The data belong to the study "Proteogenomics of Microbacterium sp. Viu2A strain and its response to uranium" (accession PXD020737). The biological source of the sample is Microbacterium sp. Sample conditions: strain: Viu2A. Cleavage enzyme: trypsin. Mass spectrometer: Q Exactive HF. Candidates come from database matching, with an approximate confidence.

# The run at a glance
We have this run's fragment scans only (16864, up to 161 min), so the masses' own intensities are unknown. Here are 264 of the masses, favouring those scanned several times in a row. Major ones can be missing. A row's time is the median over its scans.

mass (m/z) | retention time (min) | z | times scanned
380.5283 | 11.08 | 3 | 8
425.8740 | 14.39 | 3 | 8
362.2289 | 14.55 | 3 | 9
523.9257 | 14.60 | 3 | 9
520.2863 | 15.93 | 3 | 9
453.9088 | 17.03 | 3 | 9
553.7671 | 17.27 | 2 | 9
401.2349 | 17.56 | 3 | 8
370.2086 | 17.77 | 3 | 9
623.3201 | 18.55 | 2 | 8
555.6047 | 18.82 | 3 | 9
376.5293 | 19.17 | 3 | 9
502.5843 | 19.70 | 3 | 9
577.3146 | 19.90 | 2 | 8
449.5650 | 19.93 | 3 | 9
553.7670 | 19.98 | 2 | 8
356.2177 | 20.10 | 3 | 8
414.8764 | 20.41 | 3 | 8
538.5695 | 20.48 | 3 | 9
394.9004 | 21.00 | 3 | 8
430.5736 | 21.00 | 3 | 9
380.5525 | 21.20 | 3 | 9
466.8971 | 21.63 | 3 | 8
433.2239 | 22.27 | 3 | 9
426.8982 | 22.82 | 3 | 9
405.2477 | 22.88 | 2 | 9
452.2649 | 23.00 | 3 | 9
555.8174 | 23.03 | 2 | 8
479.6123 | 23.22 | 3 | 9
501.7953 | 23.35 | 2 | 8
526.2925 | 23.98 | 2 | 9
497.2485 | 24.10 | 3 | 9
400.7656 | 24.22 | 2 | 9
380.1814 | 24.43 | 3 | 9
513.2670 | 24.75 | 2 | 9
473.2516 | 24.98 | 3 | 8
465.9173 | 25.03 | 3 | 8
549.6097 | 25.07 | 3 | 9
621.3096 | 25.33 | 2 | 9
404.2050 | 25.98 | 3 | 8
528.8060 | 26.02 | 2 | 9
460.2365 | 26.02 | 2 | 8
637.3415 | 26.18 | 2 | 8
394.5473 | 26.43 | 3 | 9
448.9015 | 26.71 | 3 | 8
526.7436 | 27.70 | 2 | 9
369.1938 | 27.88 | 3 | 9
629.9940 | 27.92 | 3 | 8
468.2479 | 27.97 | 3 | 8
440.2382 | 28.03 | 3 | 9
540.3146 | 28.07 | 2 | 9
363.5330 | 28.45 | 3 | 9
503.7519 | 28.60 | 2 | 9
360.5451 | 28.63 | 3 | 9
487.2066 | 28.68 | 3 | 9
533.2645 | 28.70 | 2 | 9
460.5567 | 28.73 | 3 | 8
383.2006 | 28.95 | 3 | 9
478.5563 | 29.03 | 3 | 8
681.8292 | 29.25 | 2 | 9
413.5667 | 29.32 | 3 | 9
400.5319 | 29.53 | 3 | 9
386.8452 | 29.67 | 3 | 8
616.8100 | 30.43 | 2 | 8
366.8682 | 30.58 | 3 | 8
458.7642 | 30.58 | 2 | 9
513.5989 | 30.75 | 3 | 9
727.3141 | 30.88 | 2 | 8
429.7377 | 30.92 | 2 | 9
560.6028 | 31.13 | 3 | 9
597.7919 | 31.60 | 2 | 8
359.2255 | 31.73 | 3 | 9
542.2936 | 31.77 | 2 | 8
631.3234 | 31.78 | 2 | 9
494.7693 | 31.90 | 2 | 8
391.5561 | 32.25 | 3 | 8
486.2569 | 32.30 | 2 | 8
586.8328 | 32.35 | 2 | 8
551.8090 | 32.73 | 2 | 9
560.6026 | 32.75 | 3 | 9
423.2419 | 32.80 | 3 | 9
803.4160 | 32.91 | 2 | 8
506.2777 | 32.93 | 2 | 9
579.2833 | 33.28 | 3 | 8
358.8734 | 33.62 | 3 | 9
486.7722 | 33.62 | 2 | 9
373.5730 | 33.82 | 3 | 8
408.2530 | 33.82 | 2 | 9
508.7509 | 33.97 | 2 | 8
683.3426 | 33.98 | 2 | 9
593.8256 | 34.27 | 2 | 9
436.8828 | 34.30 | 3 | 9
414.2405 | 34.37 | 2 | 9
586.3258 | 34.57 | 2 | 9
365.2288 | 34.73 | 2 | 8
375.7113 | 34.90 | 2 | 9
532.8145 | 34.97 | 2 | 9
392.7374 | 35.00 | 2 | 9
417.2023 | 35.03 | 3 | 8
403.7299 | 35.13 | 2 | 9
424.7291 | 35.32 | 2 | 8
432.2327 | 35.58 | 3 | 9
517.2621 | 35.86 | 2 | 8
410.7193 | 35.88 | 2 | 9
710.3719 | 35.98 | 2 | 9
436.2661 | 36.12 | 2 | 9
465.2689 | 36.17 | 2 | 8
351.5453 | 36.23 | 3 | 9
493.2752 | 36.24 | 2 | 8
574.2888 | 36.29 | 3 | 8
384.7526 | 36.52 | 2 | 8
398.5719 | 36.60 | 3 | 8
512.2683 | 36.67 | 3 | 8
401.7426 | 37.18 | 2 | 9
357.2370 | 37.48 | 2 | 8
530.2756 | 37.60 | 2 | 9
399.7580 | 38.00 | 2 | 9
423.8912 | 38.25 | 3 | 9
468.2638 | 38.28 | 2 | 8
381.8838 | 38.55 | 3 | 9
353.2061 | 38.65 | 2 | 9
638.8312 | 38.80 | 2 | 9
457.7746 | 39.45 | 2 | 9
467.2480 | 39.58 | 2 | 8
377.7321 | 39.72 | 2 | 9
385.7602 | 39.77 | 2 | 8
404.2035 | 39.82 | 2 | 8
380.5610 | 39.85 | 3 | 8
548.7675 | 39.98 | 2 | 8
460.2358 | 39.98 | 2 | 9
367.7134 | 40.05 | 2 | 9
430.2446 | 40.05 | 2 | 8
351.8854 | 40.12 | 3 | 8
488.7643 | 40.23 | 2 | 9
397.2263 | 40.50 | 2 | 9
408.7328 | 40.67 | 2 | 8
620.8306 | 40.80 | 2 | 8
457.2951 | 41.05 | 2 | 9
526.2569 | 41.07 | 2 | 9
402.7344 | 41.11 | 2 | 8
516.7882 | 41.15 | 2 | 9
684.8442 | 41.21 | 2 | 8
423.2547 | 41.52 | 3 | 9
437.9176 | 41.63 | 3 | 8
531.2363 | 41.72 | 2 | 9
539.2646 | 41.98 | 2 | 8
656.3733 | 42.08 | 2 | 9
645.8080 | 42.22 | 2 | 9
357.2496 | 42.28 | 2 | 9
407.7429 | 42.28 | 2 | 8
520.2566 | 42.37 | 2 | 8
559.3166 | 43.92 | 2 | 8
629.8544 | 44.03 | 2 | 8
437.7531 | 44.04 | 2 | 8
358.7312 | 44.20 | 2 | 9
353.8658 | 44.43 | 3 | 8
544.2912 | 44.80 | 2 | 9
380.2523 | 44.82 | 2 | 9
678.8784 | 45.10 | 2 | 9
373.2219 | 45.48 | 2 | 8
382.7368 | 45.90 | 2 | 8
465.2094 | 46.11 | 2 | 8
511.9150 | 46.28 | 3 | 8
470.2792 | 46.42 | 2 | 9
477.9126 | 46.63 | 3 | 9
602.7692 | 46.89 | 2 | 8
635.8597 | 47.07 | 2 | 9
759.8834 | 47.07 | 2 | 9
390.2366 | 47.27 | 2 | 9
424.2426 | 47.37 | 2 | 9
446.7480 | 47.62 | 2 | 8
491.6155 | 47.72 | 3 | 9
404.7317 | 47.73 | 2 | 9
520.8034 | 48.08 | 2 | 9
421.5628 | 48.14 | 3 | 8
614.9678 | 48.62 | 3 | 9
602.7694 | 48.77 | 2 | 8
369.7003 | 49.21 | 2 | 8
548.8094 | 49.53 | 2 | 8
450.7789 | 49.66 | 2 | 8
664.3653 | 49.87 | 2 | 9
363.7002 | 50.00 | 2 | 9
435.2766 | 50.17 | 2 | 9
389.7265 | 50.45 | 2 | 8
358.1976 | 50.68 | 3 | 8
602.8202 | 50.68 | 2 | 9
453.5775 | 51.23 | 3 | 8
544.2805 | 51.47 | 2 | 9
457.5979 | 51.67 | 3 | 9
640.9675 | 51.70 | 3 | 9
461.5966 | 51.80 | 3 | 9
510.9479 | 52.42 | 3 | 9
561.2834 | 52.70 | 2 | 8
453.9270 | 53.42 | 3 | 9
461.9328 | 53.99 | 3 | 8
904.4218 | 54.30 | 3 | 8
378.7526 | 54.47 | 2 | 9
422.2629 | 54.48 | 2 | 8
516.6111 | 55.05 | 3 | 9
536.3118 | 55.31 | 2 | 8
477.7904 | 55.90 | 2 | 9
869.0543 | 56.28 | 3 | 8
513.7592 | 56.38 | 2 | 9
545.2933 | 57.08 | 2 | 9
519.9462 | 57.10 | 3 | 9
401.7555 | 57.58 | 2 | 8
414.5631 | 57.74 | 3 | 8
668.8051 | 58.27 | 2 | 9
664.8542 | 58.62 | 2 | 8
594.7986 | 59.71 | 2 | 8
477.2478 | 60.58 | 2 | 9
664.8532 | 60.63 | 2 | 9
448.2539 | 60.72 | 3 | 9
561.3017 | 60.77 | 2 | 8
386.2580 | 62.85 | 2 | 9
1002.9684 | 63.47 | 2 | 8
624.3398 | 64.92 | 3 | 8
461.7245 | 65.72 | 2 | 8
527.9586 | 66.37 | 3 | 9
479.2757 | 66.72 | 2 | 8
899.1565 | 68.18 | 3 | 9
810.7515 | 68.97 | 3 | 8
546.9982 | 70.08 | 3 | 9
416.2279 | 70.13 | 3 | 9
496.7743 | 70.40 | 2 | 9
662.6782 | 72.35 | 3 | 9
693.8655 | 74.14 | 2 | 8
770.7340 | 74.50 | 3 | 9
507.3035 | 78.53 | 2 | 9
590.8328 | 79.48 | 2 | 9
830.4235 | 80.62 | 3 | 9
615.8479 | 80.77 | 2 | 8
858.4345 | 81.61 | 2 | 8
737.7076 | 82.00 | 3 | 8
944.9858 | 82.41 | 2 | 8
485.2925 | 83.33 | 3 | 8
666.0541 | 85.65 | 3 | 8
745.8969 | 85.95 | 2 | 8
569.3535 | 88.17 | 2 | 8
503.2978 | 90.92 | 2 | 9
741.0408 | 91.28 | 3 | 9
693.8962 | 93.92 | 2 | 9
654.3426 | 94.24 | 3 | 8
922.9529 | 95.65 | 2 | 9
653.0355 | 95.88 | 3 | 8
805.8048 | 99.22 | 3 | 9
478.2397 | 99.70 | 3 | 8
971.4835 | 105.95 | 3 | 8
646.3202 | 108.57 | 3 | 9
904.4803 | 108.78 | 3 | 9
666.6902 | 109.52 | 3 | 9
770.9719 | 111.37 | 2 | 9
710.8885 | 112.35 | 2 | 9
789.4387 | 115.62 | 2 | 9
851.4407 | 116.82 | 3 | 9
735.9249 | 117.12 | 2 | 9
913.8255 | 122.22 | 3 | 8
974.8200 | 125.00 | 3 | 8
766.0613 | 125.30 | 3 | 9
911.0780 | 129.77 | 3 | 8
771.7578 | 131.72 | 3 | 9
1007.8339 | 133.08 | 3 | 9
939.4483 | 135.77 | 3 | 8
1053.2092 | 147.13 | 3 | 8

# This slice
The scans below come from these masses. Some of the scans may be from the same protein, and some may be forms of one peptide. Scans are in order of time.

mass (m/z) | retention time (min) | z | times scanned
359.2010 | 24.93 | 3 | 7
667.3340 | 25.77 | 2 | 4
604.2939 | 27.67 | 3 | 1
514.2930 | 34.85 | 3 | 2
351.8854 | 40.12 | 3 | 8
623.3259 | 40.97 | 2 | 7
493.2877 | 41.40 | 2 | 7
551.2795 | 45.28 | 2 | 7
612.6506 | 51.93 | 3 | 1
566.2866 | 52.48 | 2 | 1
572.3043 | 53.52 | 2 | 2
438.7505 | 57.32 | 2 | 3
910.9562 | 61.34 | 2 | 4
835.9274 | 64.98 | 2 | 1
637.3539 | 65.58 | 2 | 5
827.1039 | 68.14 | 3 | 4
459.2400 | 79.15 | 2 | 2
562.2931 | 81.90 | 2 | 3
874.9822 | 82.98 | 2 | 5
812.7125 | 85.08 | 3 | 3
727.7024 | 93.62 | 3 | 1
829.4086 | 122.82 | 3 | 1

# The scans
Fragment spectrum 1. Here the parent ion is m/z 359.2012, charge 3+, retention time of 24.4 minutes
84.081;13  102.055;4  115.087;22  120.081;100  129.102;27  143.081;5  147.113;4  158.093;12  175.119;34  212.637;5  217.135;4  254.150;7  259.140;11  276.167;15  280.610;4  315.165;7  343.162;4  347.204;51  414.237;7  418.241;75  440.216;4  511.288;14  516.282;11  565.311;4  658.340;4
Leading candidate: VKGEPFAATR
Reliability: 98%
Source protein: Probable malate:quinone oxidoreductase (mqo, A0A4Y4B1B1, Microbacterium maritypicum)
Interpreted peaks: 84.081 [immonium K-NH3], 102.055 [immonium E], 115.087 [AA-CO internal], 120.081 [immonium F], 143.081 [AA internal], 158.093 [y1-NH3], 175.119 [y1], 259.140 [y2-NH3], 276.167 [y2], 315.165 [KGE internal], 347.204 [y3], 414.237 [b4], 418.241 [y4], 511.288 [b5], 565.311 [y5]

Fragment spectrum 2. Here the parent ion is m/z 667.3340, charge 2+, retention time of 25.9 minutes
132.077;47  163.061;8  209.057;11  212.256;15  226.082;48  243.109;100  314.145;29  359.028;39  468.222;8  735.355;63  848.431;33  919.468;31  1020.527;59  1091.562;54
Leading candidate: NQATAIGTEEATK
Reliability: 90%
Source protein: Type I restriction enzyme HsdR N-terminal domain-containing protein (PWF71_01115, A0AAJ5VBS8, Microbacterium maritypicum)
Interpreted peaks: 226.082 [b2-NH3], 243.109 [b2], 314.145 [b3], 468.222 [b5-H2O], 735.355 [y7], 848.431 [y8], 919.468 [y9], 1020.527 [y10], 1091.562 [y11]

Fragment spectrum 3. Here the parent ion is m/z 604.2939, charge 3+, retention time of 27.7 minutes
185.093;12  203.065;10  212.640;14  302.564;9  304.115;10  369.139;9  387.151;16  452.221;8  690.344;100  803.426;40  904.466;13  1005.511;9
Leading candidate: FVALGDSLTEGLC(cam)DASR
Reliability: 60%
Source protein: D-inositol 3-phosphate glycosyltransferase (MTE01_05940, A0A4Y3QIB2, Microbacterium testaceum), if the peptide is right
Interpreted peaks: 203.065 [DS internal], 690.344 [b7], 803.426 [b8], 904.466 [b9]

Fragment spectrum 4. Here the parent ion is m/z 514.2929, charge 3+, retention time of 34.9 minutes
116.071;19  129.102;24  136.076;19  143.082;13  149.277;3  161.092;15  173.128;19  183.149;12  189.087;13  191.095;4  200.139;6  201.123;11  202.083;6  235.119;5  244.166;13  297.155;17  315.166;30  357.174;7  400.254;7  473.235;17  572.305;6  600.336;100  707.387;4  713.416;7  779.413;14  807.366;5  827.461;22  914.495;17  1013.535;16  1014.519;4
Leading candidate: unassigned

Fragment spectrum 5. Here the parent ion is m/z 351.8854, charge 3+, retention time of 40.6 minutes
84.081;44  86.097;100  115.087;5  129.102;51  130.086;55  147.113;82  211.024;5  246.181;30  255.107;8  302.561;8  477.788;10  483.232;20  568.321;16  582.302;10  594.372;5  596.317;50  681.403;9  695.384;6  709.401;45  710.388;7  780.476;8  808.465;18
Leading candidate: VDRPNLLVK
Reliability: 99%
Source protein: Transaldolase (tal, A0ACD4BAX5, Microbacterium maritypicum)
Interpreted peaks: 84.081 [immonium K-NH3], 86.097 [immonium L/I], 129.102 [y1-H2O], 130.086 [y1-NH3], 147.113 [y1], 246.181 [y2], 477.788 [y8++], 483.232 [DRPN internal], 582.302 [b5], 695.384 [b6], 780.476 [a7], 808.465 [b7]

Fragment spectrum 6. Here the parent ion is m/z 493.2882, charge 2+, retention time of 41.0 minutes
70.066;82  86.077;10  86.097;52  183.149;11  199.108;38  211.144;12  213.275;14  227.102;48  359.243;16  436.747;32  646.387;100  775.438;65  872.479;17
Leading candidate: LPESTVIAR
Reliability: 99%
Source protein: Beta-ketoacyl-[acyl-carrier-protein] synthase III (F6W70_09190, A0A4Y4B9M6, Microbacterium maritypicum)
Interpreted peaks: 70.066 [immonium P], 86.097 [immonium L/I], 183.149 [a2], 199.108 [PE-CO internal], 211.144 [b2], 227.102 [PE internal], 359.243 [y3], 436.747 [y8++], 646.387 [y6], 775.438 [y7], 872.479 [y8]

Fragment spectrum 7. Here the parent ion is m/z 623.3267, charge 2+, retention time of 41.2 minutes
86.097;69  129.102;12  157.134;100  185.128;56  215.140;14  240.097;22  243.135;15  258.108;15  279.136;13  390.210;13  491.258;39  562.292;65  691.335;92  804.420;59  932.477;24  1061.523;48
Leading candidate: AIEQLEATGTGR
Reliability: 99%
Source protein: Leucine--tRNA ligase (leuS, A0A4Y4B777, Microbacterium maritypicum)
Interpreted peaks: 86.097 [immonium L/I], 157.134 [a2], 185.128 [b2], 215.140 [IE-CO internal], 240.097 [EQ-H2O internal], 243.135 [IE internal], 258.108 [EQ internal], 390.210 [y4], 491.258 [y5], 562.292 [y6], 691.335 [y7], 804.420 [y8], 932.477 [y9], 1061.523 [y10]

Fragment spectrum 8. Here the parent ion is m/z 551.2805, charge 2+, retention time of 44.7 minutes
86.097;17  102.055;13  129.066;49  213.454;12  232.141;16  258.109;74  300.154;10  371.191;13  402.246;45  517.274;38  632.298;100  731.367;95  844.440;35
Leading candidate: AGELVDDAVGR
Reliability: 99%
Source protein: NAD-dependent succinate-semialdehyde dehydrogenase (NMQ05_14295, A0ACD4B3R4, Microbacterium maritypicum)
Interpreted peaks: 86.097 [immonium L/I], 102.055 [immonium E], 129.066 [b2], 232.141 [y2], 258.109 [b3], 300.154 [GEL internal], 371.191 [b4], 402.246 [y4], 517.274 [y5], 632.298 [y6], 731.367 [y7], 844.440 [y8]

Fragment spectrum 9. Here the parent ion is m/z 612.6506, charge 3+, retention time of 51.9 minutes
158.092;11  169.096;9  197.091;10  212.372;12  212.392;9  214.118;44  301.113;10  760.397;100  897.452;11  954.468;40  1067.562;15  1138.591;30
Leading candidate: VNADGGAIALGHPLGSSGSR
Reliability: 90%
Source protein: Putative beta-ketoadipyl-CoA thiolase (MLI01_12680, A0A4Y4B8Z9, Microbacterium maritypicum)
Interpreted peaks: 158.092 [y1-NH3], 197.091 [b2-NH3], 214.118 [b2], 301.113 [NAD internal], 760.397 [y8], 897.452 [y9], 954.468 [y10], 1067.562 [y11], 1138.591 [y12]

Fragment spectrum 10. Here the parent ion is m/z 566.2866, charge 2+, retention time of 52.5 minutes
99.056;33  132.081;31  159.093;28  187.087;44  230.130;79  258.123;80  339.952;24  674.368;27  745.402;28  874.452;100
Leading candidate: AWEAPETLSK
Reliability: 90%
Source protein: Glycosyl transferase (MLI01_17110, A0A4Y4B5A6, Microbacterium maritypicum)
Interpreted peaks: 159.093 [immonium W], 230.130 [a2], 258.123 [b2], 674.368 [y6], 745.402 [y7], 874.452 [y8]

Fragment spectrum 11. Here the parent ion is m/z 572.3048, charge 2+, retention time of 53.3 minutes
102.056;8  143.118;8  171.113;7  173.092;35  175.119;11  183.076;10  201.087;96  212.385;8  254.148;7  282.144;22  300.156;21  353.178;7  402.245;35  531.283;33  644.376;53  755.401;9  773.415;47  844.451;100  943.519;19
Leading candidate: EAVAELEAGVR
Reliability: 99%
Source protein: Phospho-sugar mutase (F6W70_15245, A0AAD3ZYJ1, Microbacterium maritypicum)
Interpreted peaks: 102.056 [a1], 143.118 [AV-CO internal], 171.113 [AV internal], 173.092 [a2], 175.119 [y1], 183.076 [b2-H2O], 201.087 [b2], 282.144 [b3-H2O], 300.156 [b3], 353.178 [b4-H2O], 402.245 [y4], 531.283 [y5], 644.376 [y6], 755.401 [y7-H2O], 773.415 [y7], 844.451 [y8], 943.519 [y9]

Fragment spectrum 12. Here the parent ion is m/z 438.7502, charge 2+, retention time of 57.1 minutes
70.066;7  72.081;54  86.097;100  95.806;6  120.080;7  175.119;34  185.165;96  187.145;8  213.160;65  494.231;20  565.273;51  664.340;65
Leading candidate: VLVAFGDR
Reliability: 99%
Source protein: UPF0182 protein F6W70_05645 (F6W70_05645, A0AAD3ZZE3, Microbacterium maritypicum)
Interpreted peaks: 72.081 [immonium V], 86.097 [immonium L/I], 120.080 [immonium F], 175.119 [y1], 185.165 [a2], 213.160 [b2], 494.231 [y4], 565.273 [y5], 664.340 [y6]

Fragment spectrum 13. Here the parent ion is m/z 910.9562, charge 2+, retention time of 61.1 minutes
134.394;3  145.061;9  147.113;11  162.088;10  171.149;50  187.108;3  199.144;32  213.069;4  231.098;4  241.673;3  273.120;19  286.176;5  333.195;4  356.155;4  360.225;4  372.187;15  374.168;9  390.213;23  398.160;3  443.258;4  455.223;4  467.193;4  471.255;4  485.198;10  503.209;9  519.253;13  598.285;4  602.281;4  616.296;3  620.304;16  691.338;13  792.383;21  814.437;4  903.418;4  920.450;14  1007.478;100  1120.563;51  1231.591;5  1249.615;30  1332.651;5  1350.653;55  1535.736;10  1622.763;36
Leading candidate: VVSGQTEISQTATEGWK
Reliability: 99%
Source protein: Sugar ABC transporter substrate-binding protein (xylF, A0A4Y4BA09, Microbacterium maritypicum)
Interpreted peaks: 145.061 [SG internal], 147.113 [y1], 171.149 [a2], 187.108 [VS internal], 199.144 [b2], 231.098 [TE internal], 273.120 [SGQ internal], 286.176 [b3], 333.195 [y2], 372.187 [VSGQ internal], 374.168 [SGQT internal], 390.213 [y3], 443.258 [a5], 471.255 [b5], 519.253 [y4], 616.296 [y11-H2O++], 620.304 [y5], 691.338 [y6], 792.383 [y7], 814.437 [b8], 903.418 [y8-NH3], 920.450 [y8], 1007.478 [y9], 1120.563 [y10], 1231.591 [y11-H2O], 1249.615 [y11], 1332.651 [y12-H2O], 1350.653 [y12], 1535.736 [y14], 1622.763 [y15]

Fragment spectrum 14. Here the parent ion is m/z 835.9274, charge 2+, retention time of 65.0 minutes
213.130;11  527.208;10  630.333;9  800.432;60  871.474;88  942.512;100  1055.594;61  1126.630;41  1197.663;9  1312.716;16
Leading candidate: AASEDAALAAGLNVQGGR
Reliability: 90%
Source protein: Alanine dehydrogenase (ald, A0AAJ5V9D9, Microbacterium maritypicum)
Interpreted peaks: 527.208 [b6-H2O], 630.333 [y6], 800.432 [y8], 871.474 [y9], 942.512 [y10], 1055.594 [y11], 1126.630 [y12], 1197.663 [y13], 1312.716 [y14]

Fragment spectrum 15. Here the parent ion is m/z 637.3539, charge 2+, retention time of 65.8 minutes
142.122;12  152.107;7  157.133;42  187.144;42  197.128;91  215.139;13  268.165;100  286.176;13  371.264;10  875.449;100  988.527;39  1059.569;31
Leading candidate: LTAIGTDAAEALK
Reliability: 90%
Source protein: Transaldolase (tal, A0ACD4BAX5, Microbacterium maritypicum)
Interpreted peaks: 187.144 [a2], 197.128 [b2-H2O], 215.139 [b2], 268.165 [b3-H2O], 286.176 [b3], 875.449 [y9], 988.527 [y10], 1059.569 [y11]

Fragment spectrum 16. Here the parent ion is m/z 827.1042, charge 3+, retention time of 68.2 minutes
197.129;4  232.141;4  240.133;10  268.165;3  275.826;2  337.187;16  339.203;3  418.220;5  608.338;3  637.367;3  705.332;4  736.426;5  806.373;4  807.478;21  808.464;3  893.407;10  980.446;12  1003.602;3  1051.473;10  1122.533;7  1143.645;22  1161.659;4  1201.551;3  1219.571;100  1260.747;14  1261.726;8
Leading candidate: KAPTPAAVAPVASVPAASSTSAEWGR
Reliability: 99%
Source protein: DNA repair ATPase (MLI01_19190, A0A4Y4B9R2, Microbacterium maritypicum)
Interpreted peaks: 197.129 [PV internal], 232.141 [y2], 240.133 [PAA internal], 268.165 [VAP internal], 339.203 [PAAV internal], 418.220 [y3], 637.367 [b7], 705.332 [y6], 736.426 [b8], 806.373 [y7], 807.478 [b9], 893.407 [y8], 980.446 [y9], 1003.602 [b11], 1051.473 [y10], 1122.533 [y11], 1143.645 [b13-H2O], 1161.659 [b13], 1201.551 [y12-H2O], 1219.571 [y12], 1260.747 [b14]

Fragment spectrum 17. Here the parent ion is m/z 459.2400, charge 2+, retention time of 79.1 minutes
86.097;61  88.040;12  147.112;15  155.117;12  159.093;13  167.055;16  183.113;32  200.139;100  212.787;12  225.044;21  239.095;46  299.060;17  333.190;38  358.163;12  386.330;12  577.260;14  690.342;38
Leading candidate: NLLDEWK
Reliability: 98%
Source protein: DNA repair ATPase (MLI01_19190, A0A4Y4B9R2, Microbacterium maritypicum)
Interpreted peaks: 86.097 [immonium L/I], 88.040 [immonium D], 147.112 [y1], 159.093 [immonium W], 200.139 [a2], 333.190 [y2], 358.163 [LDE internal], 577.260 [y4], 690.342 [y5]

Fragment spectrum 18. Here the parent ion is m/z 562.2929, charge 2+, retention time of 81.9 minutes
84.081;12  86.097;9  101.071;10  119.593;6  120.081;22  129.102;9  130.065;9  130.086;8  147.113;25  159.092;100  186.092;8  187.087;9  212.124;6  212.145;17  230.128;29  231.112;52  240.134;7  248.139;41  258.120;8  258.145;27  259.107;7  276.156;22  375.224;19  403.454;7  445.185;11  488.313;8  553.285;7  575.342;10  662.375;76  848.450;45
Leading candidate: QFWSSLVEK
Reliability: 99%
Source protein: Probable malate:quinone oxidoreductase (mqo, A0A4Y4B1B1, Microbacterium maritypicum)
Interpreted peaks: 84.081 [immonium K-NH3], 86.097 [immonium L/I], 101.071 [a1], 120.081 [immonium F], 129.102 [y1-H2O], 130.086 [y1-NH3], 147.113 [y1], 159.092 [immonium W], 248.139 [a2], 258.120 [b2-H2O], 258.145 [y2-H2O], 259.107 [b2-NH3], 276.156 [y2], 375.224 [y3], 445.185 [b3-NH3], 488.313 [y4], 553.285 [precursor-H2O++], 575.342 [y5], 662.375 [y6], 848.450 [y7]

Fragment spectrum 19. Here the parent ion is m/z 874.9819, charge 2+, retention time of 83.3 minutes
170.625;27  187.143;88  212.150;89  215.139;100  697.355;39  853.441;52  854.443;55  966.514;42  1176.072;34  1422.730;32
Leading candidate: TLINNNIIGVTQGYTK
Reliability: 90%
Source protein: Large ribosomal subunit protein uL6 (rplF, A0AAD3X3L4, Microbacterium maritypicum)
Interpreted peaks: 187.143 [a2], 215.139 [b2], 697.355 [y6], 853.441 [y8], 854.443 [y8 iso1], 966.514 [y9]

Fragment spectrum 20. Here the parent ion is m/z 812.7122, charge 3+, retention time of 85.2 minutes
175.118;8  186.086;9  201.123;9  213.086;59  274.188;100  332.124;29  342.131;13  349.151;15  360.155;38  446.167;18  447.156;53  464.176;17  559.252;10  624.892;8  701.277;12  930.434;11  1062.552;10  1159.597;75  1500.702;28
Leading candidate: QGYDIPDFPDEPSSLEEKDVR
Reliability: 90%
Source protein: Isocitrate dehydrogenase [NADP] (MLI01_13220, A0A4Y4B897, Microbacterium maritypicum)
Interpreted peaks: 175.118 [y1], 186.086 [b2], 201.123 [SL internal], 213.086 [PD internal], 274.188 [y2], 332.124 [b3-NH3], 342.131 [PDE internal], 349.151 [b3], 360.155 [PDF internal], 446.167 [b4-H2O], 447.156 [b4-NH3], 464.176 [b4], 559.252 [b5-H2O], 701.277 [PDFPDE internal], 930.434 [y16++], 1062.552 [y9], 1159.597 [y10], 1500.702 [y13]

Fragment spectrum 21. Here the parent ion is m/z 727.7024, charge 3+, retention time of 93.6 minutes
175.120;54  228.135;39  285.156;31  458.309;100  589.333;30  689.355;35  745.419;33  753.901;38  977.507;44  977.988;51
Leading candidate: AGVGFAGDLRDETFATDIVAR
Reliability: 90%
Source protein: NAD(P)-dependent oxidoreductase (F6W70_02500, A0A4Y4B7C3, Microbacterium maritypicum)
Interpreted peaks: 175.120 [y1], 228.135 [b3], 285.156 [b4], 458.309 [y4], 745.419 [y7], 753.901 [y13++]

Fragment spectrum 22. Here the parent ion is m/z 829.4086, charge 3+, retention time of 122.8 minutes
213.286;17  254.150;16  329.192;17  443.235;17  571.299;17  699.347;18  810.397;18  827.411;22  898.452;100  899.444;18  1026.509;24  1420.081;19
Leading candidate: QVTAELGELFDAWQAQQQNGPR
Reliability: 90%
Source protein: DNA repair ATPase (MLI01_19190, A0A4Y4B9R2, Microbacterium maritypicum)
Interpreted peaks: 329.192 [y3], 443.235 [y4], 571.299 [y5], 699.347 [y6], 810.397 [b8-H2O], 827.411 [y7], 898.452 [y8], 1026.509 [y9]

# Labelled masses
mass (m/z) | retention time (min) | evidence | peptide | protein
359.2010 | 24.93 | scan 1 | VKGEPFAATR | mqo
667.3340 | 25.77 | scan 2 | NQATAIGTEEATK | Type I restriction enzyme HsdR N-terminal domain-containing protein (A0AAJ5VBS8)
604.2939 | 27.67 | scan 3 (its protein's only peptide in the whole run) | FVALGDSLTEGLC(cam)DASR (uncertain) | D-inositol 3-phosphate glycosyltransferase (A0A4Y3QIB2), if the peptide is right (rests on one peptide)
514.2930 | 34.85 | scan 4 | unknown | -
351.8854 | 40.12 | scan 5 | VDRPNLLVK | tal
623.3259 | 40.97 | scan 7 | AIEQLEATGTGR | leuS
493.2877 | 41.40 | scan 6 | LPESTVIAR | Beta-ketoacyl-[acyl-carrier-protein] synthase III (A0A4Y4B9M6)
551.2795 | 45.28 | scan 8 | AGELVDDAVGR | NAD-dependent succinate-semialdehyde dehydrogenase (A0ACD4B3R4)
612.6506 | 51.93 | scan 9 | VNADGGAIALGHPLGSSGSR | Putative beta-ketoadipyl-CoA thiolase (A0A4Y4B8Z9)
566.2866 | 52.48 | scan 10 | AWEAPETLSK | Glycosyl transferase (A0A4Y4B5A6)
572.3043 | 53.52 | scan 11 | EAVAELEAGVR | Phospho-sugar mutase (A0AAD3ZYJ1)
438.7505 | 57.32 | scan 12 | VLVAFGDR | UPF0182 protein F6W70_05645 (A0AAD3ZZE3)
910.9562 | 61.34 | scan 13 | VVSGQTEISQTATEGWK | xylF
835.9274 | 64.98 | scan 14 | AASEDAALAAGLNVQGGR | ald
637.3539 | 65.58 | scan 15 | LTAIGTDAAEALK | tal
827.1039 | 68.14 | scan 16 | KAPTPAAVAPVASVPAASSTSAEWGR | DNA repair ATPase (A0A4Y4B9R2)
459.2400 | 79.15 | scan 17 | NLLDEWK | DNA repair ATPase (A0A4Y4B9R2)
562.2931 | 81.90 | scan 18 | QFWSSLVEK | mqo
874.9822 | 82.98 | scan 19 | TLINNNIIGVTQGYTK | rplF
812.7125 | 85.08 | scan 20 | QGYDIPDFPDEPSSLEEKDVR | Isocitrate dehydrogenase [NADP] (A0A4Y4B897)
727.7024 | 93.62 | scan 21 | AGVGFAGDLRDETFATDIVAR | NAD(P)-dependent oxidoreductase (A0A4Y4B7C3)
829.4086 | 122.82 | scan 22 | QVTAELGELFDAWQAQQQNGPR | DNA repair ATPase (A0A4Y4B9R2)

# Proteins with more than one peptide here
- Scans 1 and 18: 2 peptides of Probable malate:quinone oxidoreductase (mqo, A0A4Y4B1B1, Microbacterium maritypicum). These scans cover residues 90-98 and 163-172 of its 490 residues.
- Scans 5 and 15: 2 peptides of Transaldolase (tal, A0ACD4BAX5, Microbacterium maritypicum). These scans cover residues 134-142 and 217-229 of its 370 residues.
- Scans 16, 17 and 22: 3 peptides of DNA repair ATPase (MLI01_19190, A0A4Y4B9R2, Microbacterium maritypicum). These scans cover residues 24-49, 188-209 and 274-280 of its 450 residues.